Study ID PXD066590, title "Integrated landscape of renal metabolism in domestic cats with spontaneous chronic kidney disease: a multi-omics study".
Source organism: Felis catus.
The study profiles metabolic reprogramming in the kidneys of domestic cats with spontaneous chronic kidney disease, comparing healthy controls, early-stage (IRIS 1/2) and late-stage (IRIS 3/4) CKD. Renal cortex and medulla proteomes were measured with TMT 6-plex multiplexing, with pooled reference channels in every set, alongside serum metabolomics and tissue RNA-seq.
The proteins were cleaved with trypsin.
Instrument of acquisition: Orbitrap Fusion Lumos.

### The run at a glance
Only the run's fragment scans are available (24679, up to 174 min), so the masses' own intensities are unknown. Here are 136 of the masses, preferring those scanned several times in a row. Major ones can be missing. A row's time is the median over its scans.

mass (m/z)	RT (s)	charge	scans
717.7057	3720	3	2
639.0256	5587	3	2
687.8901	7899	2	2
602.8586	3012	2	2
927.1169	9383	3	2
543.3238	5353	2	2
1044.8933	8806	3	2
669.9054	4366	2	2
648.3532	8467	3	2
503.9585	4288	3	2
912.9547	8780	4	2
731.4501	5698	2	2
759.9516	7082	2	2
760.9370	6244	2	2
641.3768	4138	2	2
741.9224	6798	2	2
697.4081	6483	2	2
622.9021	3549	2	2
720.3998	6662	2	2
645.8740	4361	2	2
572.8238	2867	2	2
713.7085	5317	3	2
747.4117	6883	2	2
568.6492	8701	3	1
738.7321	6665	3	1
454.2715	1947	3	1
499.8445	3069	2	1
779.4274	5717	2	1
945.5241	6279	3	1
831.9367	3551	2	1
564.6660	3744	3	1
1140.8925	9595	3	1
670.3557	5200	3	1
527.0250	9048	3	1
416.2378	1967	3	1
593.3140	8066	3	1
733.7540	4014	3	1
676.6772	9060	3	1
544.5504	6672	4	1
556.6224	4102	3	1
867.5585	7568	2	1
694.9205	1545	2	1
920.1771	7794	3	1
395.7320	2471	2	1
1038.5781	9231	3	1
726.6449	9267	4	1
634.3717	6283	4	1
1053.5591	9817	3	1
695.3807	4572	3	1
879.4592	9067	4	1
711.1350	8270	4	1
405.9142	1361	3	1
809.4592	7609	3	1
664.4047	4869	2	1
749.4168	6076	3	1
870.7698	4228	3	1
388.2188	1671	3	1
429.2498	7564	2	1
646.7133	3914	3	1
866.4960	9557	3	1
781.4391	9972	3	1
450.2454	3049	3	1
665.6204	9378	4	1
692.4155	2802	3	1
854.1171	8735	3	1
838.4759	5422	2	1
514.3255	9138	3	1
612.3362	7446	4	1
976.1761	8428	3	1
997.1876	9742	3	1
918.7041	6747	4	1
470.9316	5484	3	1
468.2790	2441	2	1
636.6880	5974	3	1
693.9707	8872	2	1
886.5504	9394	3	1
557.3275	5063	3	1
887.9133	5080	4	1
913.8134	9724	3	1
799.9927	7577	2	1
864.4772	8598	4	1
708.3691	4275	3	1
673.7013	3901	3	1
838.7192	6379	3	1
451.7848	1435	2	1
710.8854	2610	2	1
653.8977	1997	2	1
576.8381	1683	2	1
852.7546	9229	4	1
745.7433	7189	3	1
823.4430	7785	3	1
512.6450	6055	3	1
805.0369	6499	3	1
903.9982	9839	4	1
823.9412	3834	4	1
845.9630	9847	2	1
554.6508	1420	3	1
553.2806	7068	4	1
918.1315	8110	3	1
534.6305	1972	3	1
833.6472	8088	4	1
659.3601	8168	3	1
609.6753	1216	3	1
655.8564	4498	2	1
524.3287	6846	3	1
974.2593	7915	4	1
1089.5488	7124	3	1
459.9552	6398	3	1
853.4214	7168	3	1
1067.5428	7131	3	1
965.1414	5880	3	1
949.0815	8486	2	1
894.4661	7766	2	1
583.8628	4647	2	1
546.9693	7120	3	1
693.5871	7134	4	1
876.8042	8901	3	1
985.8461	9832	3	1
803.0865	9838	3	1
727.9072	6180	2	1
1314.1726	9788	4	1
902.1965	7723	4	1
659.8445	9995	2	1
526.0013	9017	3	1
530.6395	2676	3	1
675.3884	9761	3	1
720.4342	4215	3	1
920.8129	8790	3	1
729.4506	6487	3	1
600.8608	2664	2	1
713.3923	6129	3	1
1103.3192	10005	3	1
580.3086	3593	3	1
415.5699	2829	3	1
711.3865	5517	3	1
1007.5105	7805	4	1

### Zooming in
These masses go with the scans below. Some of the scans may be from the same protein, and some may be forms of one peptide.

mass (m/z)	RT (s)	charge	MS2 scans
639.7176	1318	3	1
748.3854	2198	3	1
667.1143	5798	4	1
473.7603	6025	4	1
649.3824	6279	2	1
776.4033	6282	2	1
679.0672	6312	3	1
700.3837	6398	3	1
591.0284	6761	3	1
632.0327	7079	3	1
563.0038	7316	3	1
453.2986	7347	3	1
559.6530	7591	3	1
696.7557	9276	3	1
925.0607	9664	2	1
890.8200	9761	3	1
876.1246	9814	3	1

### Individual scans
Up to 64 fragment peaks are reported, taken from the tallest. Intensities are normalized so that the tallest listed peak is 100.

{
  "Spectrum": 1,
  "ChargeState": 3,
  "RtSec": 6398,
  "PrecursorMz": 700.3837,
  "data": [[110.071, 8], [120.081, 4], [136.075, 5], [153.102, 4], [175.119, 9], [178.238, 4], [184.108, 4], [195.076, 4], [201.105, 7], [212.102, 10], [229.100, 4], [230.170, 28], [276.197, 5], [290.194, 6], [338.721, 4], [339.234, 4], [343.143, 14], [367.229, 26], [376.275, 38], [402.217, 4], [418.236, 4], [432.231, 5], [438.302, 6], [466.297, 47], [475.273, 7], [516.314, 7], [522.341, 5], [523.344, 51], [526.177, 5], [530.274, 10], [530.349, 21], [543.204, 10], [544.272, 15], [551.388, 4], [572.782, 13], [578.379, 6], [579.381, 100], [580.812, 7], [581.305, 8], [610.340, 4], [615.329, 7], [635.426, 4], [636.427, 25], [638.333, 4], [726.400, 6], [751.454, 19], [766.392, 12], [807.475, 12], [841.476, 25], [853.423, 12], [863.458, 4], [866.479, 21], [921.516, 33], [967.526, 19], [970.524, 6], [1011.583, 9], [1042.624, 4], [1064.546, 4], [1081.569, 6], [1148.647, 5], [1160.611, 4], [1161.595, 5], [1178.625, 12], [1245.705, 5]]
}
Likeliest peptide: [TMT6plex]-HVIPMNPNTDDLFK[TMT6plex]
P(correct): 0.99
Source protein: Plastin-3 (PLS3, A0ABI7VY50)
Fragment matches: 579.381 b3 | 523.344 y2 | 466.297 b2 | 376.275 y1 | 921.516 b6 | 230.170 intact tag | 367.229 b1 | 636.427 y3 | 866.479 y5 | 751.454 y4 | 967.526 y6 | 343.143 int. PMN | 1178.625 y8 | 853.423 b13-H2O++ | 807.475 b5 | 212.102 int. NP | 543.204 int. PNTDD | 110.071 imm H | 581.305 y8-NH3++ | 580.812 y8-H2O++ | 201.105 int. PM-CO | 290.194 b3++ | 438.302 a2 | 1081.569 y7 | 1161.595 y8-NH3 | 120.081 imm F | 338.721 b4++ | 1064.546 y7-NH3 | 339.234 a1 | 229.100 int. PM | 551.388 a3 | 1160.611 y8-H2O | 184.108 int. NP-CO

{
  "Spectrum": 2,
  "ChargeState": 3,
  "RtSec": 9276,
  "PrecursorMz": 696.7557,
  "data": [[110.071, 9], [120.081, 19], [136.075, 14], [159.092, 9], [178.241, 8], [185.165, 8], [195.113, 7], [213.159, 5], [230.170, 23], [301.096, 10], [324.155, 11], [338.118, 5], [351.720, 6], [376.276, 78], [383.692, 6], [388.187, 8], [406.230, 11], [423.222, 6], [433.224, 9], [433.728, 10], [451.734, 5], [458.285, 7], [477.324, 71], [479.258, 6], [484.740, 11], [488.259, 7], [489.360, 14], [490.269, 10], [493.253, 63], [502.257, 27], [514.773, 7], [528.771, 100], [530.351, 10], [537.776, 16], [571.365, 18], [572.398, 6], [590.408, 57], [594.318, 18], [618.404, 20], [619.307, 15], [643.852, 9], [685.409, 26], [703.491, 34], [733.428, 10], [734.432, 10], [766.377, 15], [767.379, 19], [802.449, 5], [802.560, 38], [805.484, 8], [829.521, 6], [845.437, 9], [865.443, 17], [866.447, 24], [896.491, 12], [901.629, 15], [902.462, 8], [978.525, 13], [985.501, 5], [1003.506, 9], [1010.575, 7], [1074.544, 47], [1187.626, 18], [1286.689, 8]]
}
Likeliest peptide: [TMT6plex]-EVLNC[Carbamidomethyl]GTALVVLLTK[TMT6plex]
P(correct): 0.99
Source protein: Interferon induced protein 44 like (A0ABI7XJK3)
Fragment matches: 376.276 y1 | 477.324 y2 | 590.408 y3 | 1074.544 b8 | 802.560 y5 | 703.491 y4 | 685.409 b4 | 230.170 intact tag | 571.365 b3 | 1187.626 b9 | 901.629 y6 | 845.437 b5 | 1003.506 b7 | 1286.689 b10 | 902.462 b6 | 185.165 int. VL-CO | 458.285 b2 | 572.398 y3-H2O | 213.159 int. VL | 985.501 b7-H2O
Likely co-fragmented peptide: [TMT6plex]-GM[Oxidation]GGAFVLVLYDELK[TMT6plex] (3+, m/z 696.06): 489.360 y2 | 618.404 y3 | 619.307 b5 | 733.428 y4 | 766.377 b6 | 865.443 b7 | 896.491 y5 | 978.525 b8

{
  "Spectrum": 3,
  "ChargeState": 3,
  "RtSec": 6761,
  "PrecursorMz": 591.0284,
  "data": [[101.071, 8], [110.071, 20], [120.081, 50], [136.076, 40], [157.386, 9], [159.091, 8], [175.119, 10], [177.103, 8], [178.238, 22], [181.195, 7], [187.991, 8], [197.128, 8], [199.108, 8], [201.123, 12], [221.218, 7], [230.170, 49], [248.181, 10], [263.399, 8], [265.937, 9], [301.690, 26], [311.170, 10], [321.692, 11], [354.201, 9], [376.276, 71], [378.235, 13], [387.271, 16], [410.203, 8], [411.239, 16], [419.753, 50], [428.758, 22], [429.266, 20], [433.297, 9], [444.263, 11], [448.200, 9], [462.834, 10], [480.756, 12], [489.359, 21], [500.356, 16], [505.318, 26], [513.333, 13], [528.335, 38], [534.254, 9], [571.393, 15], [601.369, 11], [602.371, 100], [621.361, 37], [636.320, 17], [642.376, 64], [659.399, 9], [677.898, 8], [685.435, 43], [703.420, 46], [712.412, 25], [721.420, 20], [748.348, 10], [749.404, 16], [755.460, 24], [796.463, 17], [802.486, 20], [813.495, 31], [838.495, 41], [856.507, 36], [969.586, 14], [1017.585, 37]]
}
Likeliest peptide: [TMT6plex]-GAAVNLTLVTPEK[TMT6plex]
P(correct): 0.99
Source protein: Solute carrier family 25 member 18 (SLC25A18, A0ABI7Z0J8)
Fragment matches: 602.371 y3 | 376.276 y1 | 642.376 b5 | 230.170 intact tag | 703.420 y4 | 838.495 b7-H2O | 528.335 b4 | 856.507 b7 | 301.690 y3++ | 505.318 y2 | 755.460 b6 | 429.266 b3 | 802.486 y5 | 969.586 b8

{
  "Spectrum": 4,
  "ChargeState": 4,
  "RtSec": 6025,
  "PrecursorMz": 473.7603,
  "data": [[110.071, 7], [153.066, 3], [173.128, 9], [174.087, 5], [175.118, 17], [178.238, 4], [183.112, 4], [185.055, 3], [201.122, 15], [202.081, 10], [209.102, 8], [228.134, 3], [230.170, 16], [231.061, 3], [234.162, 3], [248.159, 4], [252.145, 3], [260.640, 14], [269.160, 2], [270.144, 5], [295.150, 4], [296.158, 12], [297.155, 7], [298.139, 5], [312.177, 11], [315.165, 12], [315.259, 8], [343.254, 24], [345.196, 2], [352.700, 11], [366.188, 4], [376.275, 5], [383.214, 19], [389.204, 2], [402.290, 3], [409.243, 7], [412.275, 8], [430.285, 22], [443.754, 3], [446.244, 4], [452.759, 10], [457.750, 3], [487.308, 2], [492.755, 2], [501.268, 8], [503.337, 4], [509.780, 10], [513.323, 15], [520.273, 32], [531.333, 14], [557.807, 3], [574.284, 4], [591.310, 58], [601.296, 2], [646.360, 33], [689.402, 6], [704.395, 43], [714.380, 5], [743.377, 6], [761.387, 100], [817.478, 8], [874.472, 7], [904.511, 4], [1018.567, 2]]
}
Likeliest peptide: [TMT6plex]-LSTDDLNSLIAHAHR
P(correct): 0.99
Source protein: MICOS complex subunit MIC60 (IMMT, A0ABI7VZU1)
Fragment matches: 761.387 b5 | 591.310 y5 | 704.395 y6 | 646.360 b4 | 520.273 y4 | 343.254 b1 | 430.285 b2 | 383.214 y3 | 175.118 y1 | 230.170 intact tag | 513.323 b3-H2O | 201.122 int. SL | 260.640 y4++ | 531.333 b3 | 296.158 y5++ | 315.165 int. LNS | 352.700 y6++ | 312.177 y2 | 452.759 y8++ | 509.780 y9++ | 202.081 int. NS | 173.128 int. SL-CO | 817.478 y7 | 209.102 int. AH | 315.259 a1 | 412.275 b2-H2O | 501.268 y9-NH3++ | 110.071 imm H | 874.472 b6 | 297.155 int. LNS-H2O | 409.243 y7++ | 743.377 b5-H2O | 174.087 int. NS-CO | 574.284 y5-NH3 | 366.188 y3-NH3 | 503.337 a3 | 183.112 int. SL-H2O | 295.150 y2-NH3 | 904.511 y8 | 231.061 int. DD | 557.807 y10-NH3++ | 228.134 int. LN | 402.290 a2 | 443.754 y8-H2O++

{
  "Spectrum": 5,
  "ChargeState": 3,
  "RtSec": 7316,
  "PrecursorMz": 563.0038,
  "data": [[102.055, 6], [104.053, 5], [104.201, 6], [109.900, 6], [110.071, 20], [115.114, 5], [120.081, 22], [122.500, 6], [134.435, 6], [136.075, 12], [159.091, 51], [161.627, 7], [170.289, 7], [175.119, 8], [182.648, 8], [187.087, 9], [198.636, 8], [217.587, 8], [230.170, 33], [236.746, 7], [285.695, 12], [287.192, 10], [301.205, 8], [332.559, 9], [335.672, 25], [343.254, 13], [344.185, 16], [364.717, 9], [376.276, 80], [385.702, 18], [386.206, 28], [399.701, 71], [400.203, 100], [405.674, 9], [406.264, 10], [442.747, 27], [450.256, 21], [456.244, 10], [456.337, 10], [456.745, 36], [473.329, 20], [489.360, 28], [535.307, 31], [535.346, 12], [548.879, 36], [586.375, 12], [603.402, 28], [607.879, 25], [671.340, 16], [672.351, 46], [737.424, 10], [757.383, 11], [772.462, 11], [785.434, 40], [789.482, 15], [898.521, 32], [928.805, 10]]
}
Likeliest peptide: [TMT6plex]-AQNELIWNIK[TMT6plex]
P(correct): 0.99
Source protein: Poly [ADP-ribose] polymerase (PARP1, A0ABI7WKR3)
Fragment matches: 376.276 y1 | 159.091 imm W | 672.351 b4 | 785.434 b5 | 230.170 intact tag | 898.521 b6 | 489.360 y2 | 603.402 y3 | 789.482 y4 | 586.375 y3-NH3 | 772.462 y4-NH3 | 301.205 b1 | 102.055 imm E

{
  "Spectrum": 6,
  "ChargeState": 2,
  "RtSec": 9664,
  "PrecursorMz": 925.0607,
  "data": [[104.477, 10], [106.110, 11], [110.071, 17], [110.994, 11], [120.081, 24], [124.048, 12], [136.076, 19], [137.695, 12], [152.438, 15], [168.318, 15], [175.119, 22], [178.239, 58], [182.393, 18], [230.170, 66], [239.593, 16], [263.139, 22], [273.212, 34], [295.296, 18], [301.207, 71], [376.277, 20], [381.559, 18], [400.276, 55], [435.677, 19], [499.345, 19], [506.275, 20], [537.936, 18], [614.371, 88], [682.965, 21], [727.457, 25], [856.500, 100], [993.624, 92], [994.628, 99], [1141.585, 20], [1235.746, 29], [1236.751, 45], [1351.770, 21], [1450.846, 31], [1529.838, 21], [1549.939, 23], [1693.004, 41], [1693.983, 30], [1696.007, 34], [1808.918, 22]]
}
Likeliest peptide: [TMT6plex]-AVVDLEPPWILVLR
P(correct): 0.99
Source protein: Ig-like domain-containing protein (FCGR2B, A0ABI7XBL7)
Fragment matches: 856.500 b6 | 994.628 y8 isotope | 993.624 y8 | 614.371 b4 | 301.207 b1 | 230.170 intact tag | 400.276 b2 | 273.212 a1 | 1235.746 y10 | 727.457 b5 | 175.119 y1 | 499.345 b3

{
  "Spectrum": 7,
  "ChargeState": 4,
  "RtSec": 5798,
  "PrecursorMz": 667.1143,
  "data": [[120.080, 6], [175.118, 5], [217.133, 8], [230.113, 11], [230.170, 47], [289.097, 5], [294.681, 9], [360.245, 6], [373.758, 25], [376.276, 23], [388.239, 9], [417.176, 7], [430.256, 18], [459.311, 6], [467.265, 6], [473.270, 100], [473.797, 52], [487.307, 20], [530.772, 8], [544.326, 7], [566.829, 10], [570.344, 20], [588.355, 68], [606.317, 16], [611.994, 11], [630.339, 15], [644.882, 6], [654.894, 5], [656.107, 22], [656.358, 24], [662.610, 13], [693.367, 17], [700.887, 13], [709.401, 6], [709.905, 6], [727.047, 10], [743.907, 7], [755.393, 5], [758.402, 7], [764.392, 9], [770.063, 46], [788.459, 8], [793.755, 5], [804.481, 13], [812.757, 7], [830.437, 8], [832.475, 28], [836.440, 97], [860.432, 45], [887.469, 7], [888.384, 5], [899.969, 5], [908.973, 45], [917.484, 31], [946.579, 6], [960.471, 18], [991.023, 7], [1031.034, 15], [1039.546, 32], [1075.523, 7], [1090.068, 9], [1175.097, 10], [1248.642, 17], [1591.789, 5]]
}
Likeliest peptide: [TMT6plex]-GTVTPFPGFDERADAETLRK[TMT6plex]
P(correct): 0.99
Source protein: Annexin (ANXA5, A0ABI7XV86)
Fragment matches: 473.270 y10+++ | 588.355 b4 | 473.797 y6++ | 230.170 intact tag | 860.432 b14++ | 908.973 y14-NH3++ | 1039.546 y16++ | 917.484 y14++ | 832.475 b6 | 373.758 y4++ | 376.276 y1 | 570.344 b4-H2O | 487.307 b3 | 430.256 y9+++ | 960.471 b16++ | 1248.642 b10 | 693.367 y16+++ | 1031.034 y16-NH3++ | 700.887 y10-NH3++ | 804.481 a6 | 662.610 p-H2O++++ | 611.994 y14+++ | 727.047 y17+++ | 566.829 y8++ | 388.239 b2 | 1090.068 y17++ | 417.176 int. PGFD | 991.023 y15++ | 946.579 y6 | 459.311 a3 | 709.905 y10++ isotope | 120.080 imm F | 709.401 y10++ | 644.882 y9++ | 360.245 a2 | 793.755 y19+++

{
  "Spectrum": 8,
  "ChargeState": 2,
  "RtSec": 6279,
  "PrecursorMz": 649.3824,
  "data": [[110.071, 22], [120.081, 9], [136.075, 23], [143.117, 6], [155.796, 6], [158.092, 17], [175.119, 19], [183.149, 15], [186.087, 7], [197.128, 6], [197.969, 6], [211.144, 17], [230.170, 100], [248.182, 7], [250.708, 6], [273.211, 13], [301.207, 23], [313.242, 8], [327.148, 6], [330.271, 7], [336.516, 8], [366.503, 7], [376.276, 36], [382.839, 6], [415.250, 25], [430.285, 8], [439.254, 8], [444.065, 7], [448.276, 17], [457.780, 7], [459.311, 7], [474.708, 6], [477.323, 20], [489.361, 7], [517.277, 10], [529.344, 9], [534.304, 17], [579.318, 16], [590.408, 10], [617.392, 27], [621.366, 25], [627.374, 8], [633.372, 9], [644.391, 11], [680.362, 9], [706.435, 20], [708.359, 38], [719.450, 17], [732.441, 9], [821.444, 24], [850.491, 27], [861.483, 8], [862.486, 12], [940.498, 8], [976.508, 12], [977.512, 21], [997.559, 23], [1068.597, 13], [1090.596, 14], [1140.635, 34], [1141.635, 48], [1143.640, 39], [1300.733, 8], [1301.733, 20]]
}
Likeliest peptide: [TMT6plex]-AFMELTK[TMT6plex]
P(correct): 0.99
Source protein: Phosphoacetylglucosamine mutase (PGM3, A0ABI7XB34)
Fragment matches: 230.170 intact tag | 708.359 b4 | 376.276 y1 | 850.491 y5 | 821.444 b5 | 301.207 b1 | 997.559 y6 | 477.323 y2 | 448.276 b2 | 719.450 y4 | 579.318 b3 | 273.211 a1 | 590.408 y3 | 120.081 imm F | 680.362 a4 | 459.311 y2-H2O

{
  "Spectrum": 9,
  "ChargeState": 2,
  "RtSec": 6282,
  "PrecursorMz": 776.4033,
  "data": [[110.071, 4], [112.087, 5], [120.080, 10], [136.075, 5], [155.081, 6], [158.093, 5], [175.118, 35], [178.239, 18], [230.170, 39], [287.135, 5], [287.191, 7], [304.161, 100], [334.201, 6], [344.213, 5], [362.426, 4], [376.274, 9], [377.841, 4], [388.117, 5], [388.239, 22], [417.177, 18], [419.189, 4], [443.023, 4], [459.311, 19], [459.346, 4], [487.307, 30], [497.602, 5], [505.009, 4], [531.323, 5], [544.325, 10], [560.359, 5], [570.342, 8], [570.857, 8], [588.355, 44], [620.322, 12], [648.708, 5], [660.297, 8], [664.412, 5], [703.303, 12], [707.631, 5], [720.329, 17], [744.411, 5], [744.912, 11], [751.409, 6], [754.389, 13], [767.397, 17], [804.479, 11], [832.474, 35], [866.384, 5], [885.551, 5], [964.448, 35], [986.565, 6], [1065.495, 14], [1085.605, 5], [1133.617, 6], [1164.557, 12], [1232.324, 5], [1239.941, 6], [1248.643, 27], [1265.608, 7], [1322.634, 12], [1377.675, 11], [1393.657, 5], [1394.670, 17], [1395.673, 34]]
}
Relative to scan 7, this peptide measures about 1113.64 Da lighter. The peaks in common include that scan's b2, b3, b4, b6 and b10.
Likeliest peptide: [TMT6plex]-GTVTPFPGFDER
P(correct): 0.99
Source protein: Annexin (ANXA5, A0ABI7XV86)
Fragment matches: 304.161 y2 | 588.355 b4 | 230.170 intact tag | 964.448 y8 | 175.118 y1 | 832.474 b6 | 487.307 b3 | 1248.643 b10 | 388.239 b2 | 459.311 a3 | 417.177 int. PGFD | 767.397 p-H2O++ | 720.329 y6 | 1065.495 y9 | 703.303 y6-NH3 | 1164.557 y10 | 804.479 a6 | 1377.675 b11 | 120.080 imm F | 570.342 b4-H2O | 287.191 b1 | 1265.608 y11 | 1133.617 b9 | 155.081 int. PG | 560.359 a4 | 158.093 y1-NH3 | 287.135 y2-NH3 | 112.087 imm R-NH3 | 419.189 y3

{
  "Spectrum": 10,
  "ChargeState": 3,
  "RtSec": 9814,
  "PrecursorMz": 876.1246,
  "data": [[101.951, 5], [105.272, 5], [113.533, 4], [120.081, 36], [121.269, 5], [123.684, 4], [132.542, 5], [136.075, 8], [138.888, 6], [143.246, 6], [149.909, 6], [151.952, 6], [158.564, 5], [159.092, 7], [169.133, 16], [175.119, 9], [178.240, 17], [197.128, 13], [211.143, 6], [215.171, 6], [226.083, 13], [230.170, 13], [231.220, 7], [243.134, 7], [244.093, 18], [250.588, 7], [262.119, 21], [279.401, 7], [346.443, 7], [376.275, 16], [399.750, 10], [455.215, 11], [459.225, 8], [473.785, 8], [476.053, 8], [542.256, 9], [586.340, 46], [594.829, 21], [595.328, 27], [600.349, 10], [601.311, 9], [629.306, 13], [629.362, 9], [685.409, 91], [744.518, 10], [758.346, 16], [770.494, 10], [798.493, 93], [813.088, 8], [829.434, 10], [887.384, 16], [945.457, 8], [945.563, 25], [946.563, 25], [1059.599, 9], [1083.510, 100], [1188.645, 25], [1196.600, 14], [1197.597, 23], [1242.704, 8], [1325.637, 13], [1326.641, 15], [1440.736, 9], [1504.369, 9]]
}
Likeliest peptide: [TMT6plex]-AGVEVLFNELEIPVEEYSFGR
P(correct): 0.99
Source protein: Myosin IB (MYO1B, A0ABI7ZRF9)
Fragment matches: 1083.510 y9 | 798.493 b6 | 685.409 b5 | 586.340 b4 | 120.081 imm F | 946.563 b7 isotope | 1188.645 b9 | 945.563 b7 | 262.119 int. FN | 244.093 int. NE | 758.346 y6 | 887.384 y7 | 169.133 int. PV-CO | 1326.641 y11 isotope | 1196.600 y10 | 1325.637 y11 | 197.128 int. PV | 629.306 y5 | 226.083 int. NE-H2O | 230.170 intact tag | 455.215 int. PVEE | 770.494 a6 | 175.119 y1 | 1059.599 b8 | 542.256 y9++ | 136.075 imm Y | 243.134 int. EL | 211.143 int. IP

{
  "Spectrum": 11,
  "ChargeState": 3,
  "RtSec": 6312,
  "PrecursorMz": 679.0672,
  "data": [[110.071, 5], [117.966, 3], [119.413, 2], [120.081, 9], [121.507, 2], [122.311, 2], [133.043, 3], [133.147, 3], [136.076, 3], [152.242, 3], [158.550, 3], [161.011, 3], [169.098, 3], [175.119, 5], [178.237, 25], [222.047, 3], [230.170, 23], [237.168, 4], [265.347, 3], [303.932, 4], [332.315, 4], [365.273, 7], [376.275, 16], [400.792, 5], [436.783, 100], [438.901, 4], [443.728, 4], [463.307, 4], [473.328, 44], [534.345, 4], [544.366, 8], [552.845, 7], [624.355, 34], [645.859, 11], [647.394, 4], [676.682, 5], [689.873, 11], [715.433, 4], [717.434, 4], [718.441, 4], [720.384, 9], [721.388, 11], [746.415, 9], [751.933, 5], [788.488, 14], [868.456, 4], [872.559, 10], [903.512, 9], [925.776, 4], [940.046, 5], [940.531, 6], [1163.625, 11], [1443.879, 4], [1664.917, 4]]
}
Likeliest peptide: [TMT6plex]-K[TMT6plex]GLDPYN[Deamidated]MLAPK[TMT6plex]
P(correct): 0.99
Source protein: Cytochrome c oxidase subunit 5B, mitochondrial (COX5B, A0ABI7XDT4)
Fragment matches: 436.783 b4++ | 473.328 y2 | 624.355 b7++ | 230.170 intact tag | 376.275 y1 | 788.488 y5 | 689.873 b8++ | 1163.625 y8 | 872.559 b4 | 746.415 b9++ | 903.512 y6 | 544.366 y3 | 237.168 y2++ | 136.076 imm Y | 169.098 int. AP

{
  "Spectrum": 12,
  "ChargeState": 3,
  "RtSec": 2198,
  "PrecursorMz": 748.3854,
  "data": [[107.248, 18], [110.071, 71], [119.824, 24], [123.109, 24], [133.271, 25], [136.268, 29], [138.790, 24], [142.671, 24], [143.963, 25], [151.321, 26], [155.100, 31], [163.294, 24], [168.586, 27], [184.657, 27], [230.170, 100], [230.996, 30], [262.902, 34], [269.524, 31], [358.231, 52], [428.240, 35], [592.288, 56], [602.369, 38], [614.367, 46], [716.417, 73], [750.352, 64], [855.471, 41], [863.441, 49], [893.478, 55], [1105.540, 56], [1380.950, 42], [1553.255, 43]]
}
Likeliest peptide: [TMT6plex]-VAVDTGTQHNQISAGC[Carbamidomethyl]LSR
P(correct): 0.90
Source protein: Aspartic peptidase DDI1-type domain-containing protein (NRIP2, A0ABI7ZAF7)
Fragment matches: 230.170 intact tag | 110.071 imm H | 750.352 y7 | 592.288 y5 | 1105.540 y10 | 863.441 y8 | 614.367 b4 | 855.471 b7-H2O

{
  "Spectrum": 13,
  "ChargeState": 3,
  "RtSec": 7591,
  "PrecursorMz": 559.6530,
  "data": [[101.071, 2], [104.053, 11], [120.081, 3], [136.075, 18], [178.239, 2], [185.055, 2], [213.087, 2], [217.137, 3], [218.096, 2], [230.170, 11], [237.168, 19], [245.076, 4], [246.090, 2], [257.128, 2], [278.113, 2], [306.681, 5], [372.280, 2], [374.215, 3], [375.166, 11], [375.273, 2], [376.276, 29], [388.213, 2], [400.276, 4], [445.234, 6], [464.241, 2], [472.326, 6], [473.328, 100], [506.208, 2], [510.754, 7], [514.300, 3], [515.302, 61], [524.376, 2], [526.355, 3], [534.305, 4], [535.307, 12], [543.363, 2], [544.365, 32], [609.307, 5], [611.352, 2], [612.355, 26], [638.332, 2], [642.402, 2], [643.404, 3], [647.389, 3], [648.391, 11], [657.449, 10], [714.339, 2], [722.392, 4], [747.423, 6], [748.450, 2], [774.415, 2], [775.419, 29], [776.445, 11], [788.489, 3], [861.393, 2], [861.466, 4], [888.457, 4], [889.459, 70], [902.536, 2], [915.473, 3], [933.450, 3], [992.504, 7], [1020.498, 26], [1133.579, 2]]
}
Compared with scan 11, the neutral mass is about 358.24 Da lighter. Shared peaks include that scan's y1, y2, y2++, y3 and y5.
Likeliest peptide: [TMT6plex]-GLDPYNMLAPK[TMT6plex]
P(correct): 0.99
Source protein: Cytochrome c oxidase subunit 5B, mitochondrial (COX5B, A0ABI7XDT4)
Fragment matches: 473.328 y2 | 889.459 b6 | 515.302 b3 | 544.365 y3 | 775.419 b5 | 376.276 y1 | 1020.498 b7 | 612.355 b4 | 237.168 y2++ | 136.075 imm Y | 104.053 imm M | 230.170 intact tag | 375.166 int. PYN | 657.449 y4 | 992.504 a7 | 747.423 a5 | 861.466 a6 | 400.276 b2 | 788.489 y5 | 526.355 y3-H2O | 246.090 int. NM | 218.096 int. NM-CO | 1133.579 b8 | 278.113 int. YN | 902.536 y6 | 213.087 int. DP | 372.280 a2 | 506.208 int. PYNM

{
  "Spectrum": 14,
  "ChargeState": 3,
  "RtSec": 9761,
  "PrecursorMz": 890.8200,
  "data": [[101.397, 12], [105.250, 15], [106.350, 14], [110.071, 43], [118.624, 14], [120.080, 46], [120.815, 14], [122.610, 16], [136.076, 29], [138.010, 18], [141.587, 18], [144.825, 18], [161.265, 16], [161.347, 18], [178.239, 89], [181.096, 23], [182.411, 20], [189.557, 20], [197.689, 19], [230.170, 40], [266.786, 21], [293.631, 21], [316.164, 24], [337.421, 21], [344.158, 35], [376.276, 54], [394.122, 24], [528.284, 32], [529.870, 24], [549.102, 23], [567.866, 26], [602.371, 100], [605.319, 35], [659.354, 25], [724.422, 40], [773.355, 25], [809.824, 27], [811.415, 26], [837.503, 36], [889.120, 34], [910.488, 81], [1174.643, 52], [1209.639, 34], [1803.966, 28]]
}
Likeliest peptide: [TMT6plex]-FFSEAVIEGLASDGGLFVPEK[TMT6plex]
P(correct): 0.90
Source protein: Threonine synthase N-terminal domain-containing protein (THNSL1, A0ABI7YCG1)
Fragment matches: 602.371 y3 | 910.488 b6 | 376.276 y1 | 120.080 imm F | 230.170 intact tag | 1209.639 b9 | 811.415 b5

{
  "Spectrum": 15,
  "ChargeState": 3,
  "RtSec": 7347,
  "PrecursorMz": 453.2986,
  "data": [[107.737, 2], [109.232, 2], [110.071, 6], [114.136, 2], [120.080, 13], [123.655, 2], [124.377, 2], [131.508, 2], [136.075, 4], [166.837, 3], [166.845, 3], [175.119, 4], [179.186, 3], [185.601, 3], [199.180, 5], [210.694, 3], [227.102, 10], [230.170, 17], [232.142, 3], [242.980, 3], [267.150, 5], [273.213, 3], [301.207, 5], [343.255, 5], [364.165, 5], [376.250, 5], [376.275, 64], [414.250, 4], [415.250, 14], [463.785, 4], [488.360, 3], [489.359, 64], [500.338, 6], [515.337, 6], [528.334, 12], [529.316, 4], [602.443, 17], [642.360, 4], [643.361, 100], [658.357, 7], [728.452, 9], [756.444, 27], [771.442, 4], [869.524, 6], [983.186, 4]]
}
Likeliest peptide: [TMT6plex]-ANLDILIK[TMT6plex]
P(correct): 0.99
Source protein: MHC class II antigen alpha chain (Feca-DRA, C6ZK73)
Fragment matches: 643.361 b4 | 376.275 y1 | 489.359 y2 | 756.444 b5 | 602.443 y3 | 230.170 intact tag | 415.250 b2 | 528.334 b3 | 728.452 a5 | 869.524 b6 | 500.338 a3 | 301.207 b1 | 273.213 a1

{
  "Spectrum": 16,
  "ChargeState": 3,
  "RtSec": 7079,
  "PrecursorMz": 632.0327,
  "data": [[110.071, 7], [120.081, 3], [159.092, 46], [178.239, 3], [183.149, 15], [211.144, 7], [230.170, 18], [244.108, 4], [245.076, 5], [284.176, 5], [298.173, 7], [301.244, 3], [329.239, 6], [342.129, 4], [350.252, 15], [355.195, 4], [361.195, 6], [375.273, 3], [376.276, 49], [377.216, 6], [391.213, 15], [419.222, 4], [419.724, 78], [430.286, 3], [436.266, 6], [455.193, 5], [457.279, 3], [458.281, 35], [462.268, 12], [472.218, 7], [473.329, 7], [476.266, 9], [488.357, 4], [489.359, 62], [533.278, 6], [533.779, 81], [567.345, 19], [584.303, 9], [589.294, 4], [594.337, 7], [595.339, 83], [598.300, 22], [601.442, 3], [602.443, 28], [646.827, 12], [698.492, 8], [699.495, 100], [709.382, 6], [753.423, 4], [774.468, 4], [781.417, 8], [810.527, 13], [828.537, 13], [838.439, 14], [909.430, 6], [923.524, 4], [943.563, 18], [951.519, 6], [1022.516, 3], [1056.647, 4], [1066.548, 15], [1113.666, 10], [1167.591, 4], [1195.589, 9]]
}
Likeliest peptide: [TMT6plex]-VEHWGLDEPLLK[TMT6plex]
P(correct): 0.99
Source protein: MHC class II antigen alpha chain (Feca-DRA, C6ZK73)
Fragment matches: 699.495 y4 | 595.339 b3 | 533.779 b7++ | 419.724 b5++ | 489.359 y2 | 376.276 y1 | 159.092 imm W | 458.281 b2 | 602.443 y3 | 598.300 b8++ | 567.345 a3 | 230.170 intact tag | 943.563 y6 | 1066.548 b7 | 183.149 int. PL-CO | 350.252 y4++ | 391.213 b4++ | 838.439 b5 | 828.537 y5 | 810.527 y5-H2O | 646.827 b9++ | 1113.666 y8 | 1195.589 b8 | 476.266 b6++ | 781.417 b4 | 298.173 b3++ | 110.071 imm H | 211.144 int. PL | 472.218 int. WGLD | 951.519 b6 | 329.239 b1 | 245.076 int. DE | 342.129 int. DEP | 1167.591 a8 | 753.423 a4 | 244.108 int. WG | 1056.647 y7 | 589.294 b8-H2O++ | 923.524 a6 | 430.286 a2 | 301.244 a1

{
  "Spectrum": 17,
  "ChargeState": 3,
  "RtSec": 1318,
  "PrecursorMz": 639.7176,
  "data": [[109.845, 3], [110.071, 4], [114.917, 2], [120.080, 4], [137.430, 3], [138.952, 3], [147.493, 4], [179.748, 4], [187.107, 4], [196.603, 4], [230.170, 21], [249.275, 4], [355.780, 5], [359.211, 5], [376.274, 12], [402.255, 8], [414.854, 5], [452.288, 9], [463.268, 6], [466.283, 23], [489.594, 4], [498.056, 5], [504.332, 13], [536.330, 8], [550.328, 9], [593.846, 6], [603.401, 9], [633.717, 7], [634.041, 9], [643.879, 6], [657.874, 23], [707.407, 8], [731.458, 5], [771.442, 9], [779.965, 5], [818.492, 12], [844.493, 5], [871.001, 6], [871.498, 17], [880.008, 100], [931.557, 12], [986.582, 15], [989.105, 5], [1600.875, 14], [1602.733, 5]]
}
Likeliest peptide: [TMT6plex]-ESK[TMT6plex]QPASQVQK[TMT6plex]
P(correct): 0.99
Source protein: MICOS complex subunit MIC60 (IMMT, A0ABI7VZU1)
Fragment matches: 657.874 b8++ | 466.283 b4++ | 230.170 intact tag | 986.582 y7 | 504.332 y2 | 818.492 y5 | 931.557 b4 | 376.274 y1 | 771.442 b10++ | 634.041 p-NH3+++ | 603.401 y3 | 550.328 b6++ | 402.255 b3++ | 707.407 b9++ | 633.717 p-H2O+++ | 593.846 b7++ | 779.965 y10++ | 731.458 y4 | 359.211 b1

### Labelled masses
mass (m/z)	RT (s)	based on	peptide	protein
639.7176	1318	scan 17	[TMT6plex]-ESK[TMT6plex]QPASQVQK[TMT6plex]	IMMT
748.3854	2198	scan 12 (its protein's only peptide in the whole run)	[TMT6plex]-VAVDTGTQHNQISAGC[Carbamidomethyl]LSR	NRIP2 (rests on one peptide)
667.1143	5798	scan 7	[TMT6plex]-GTVTPFPGFDERADAETLRK[TMT6plex]	ANXA5
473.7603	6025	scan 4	[TMT6plex]-LSTDDLNSLIAHAHR	IMMT
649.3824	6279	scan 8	[TMT6plex]-AFMELTK[TMT6plex]	PGM3
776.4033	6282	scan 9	[TMT6plex]-GTVTPFPGFDER	ANXA5
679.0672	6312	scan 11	[TMT6plex]-K[TMT6plex]GLDPYN[Deamidated]MLAPK[TMT6plex]	COX5B
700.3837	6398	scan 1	[TMT6plex]-HVIPMNPNTDDLFK[TMT6plex]	PLS3
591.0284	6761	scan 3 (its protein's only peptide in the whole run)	[TMT6plex]-GAAVNLTLVTPEK[TMT6plex]	SLC25A18 (rests on one peptide)
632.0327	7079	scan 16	[TMT6plex]-VEHWGLDEPLLK[TMT6plex]	Feca-DRA
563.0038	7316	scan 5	[TMT6plex]-AQNELIWNIK[TMT6plex]	PARP1
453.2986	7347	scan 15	[TMT6plex]-ANLDILIK[TMT6plex]	Feca-DRA
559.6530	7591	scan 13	[TMT6plex]-GLDPYNMLAPK[TMT6plex]	COX5B
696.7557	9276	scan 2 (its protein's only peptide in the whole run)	[TMT6plex]-EVLNC[Carbamidomethyl]GTALVVLLTK[TMT6plex]	Interferon induced protein 44 like (A0ABI7XJK3) (rests on one peptide)
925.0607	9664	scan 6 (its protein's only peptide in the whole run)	[TMT6plex]-AVVDLEPPWILVLR	FCGR2B (rests on one peptide)
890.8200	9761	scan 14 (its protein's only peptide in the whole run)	[TMT6plex]-FFSEAVIEGLASDGGLFVPEK[TMT6plex]	THNSL1 (rests on one peptide)
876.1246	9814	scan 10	[TMT6plex]-AGVEVLFNELEIPVEEYSFGR	MYO1B

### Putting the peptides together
- Scans 4 and 17: 2 peptides of MICOS complex subunit MIC60 (IMMT, A0ABI7VZU1). These scans cover residues 120-130 and 395-409 of its 757 residues.
- Scans 7 and 9: 2 peptides of Annexin (ANXA5, A0ABI7XV86). These scans cover residues 9-28 of its 323 residues.
- Scans 11 and 13: 2 peptides of Cytochrome c oxidase subunit 5B, mitochondrial (COX5B, A0ABI7XDT4). These scans cover residues 57-68 of its 129 residues.
- Scans 15 and 16: 2 peptides of MHC class II antigen alpha chain (Feca-DRA, C6ZK73). These scans cover residues 93-100 and 190-201 of its 254 residues.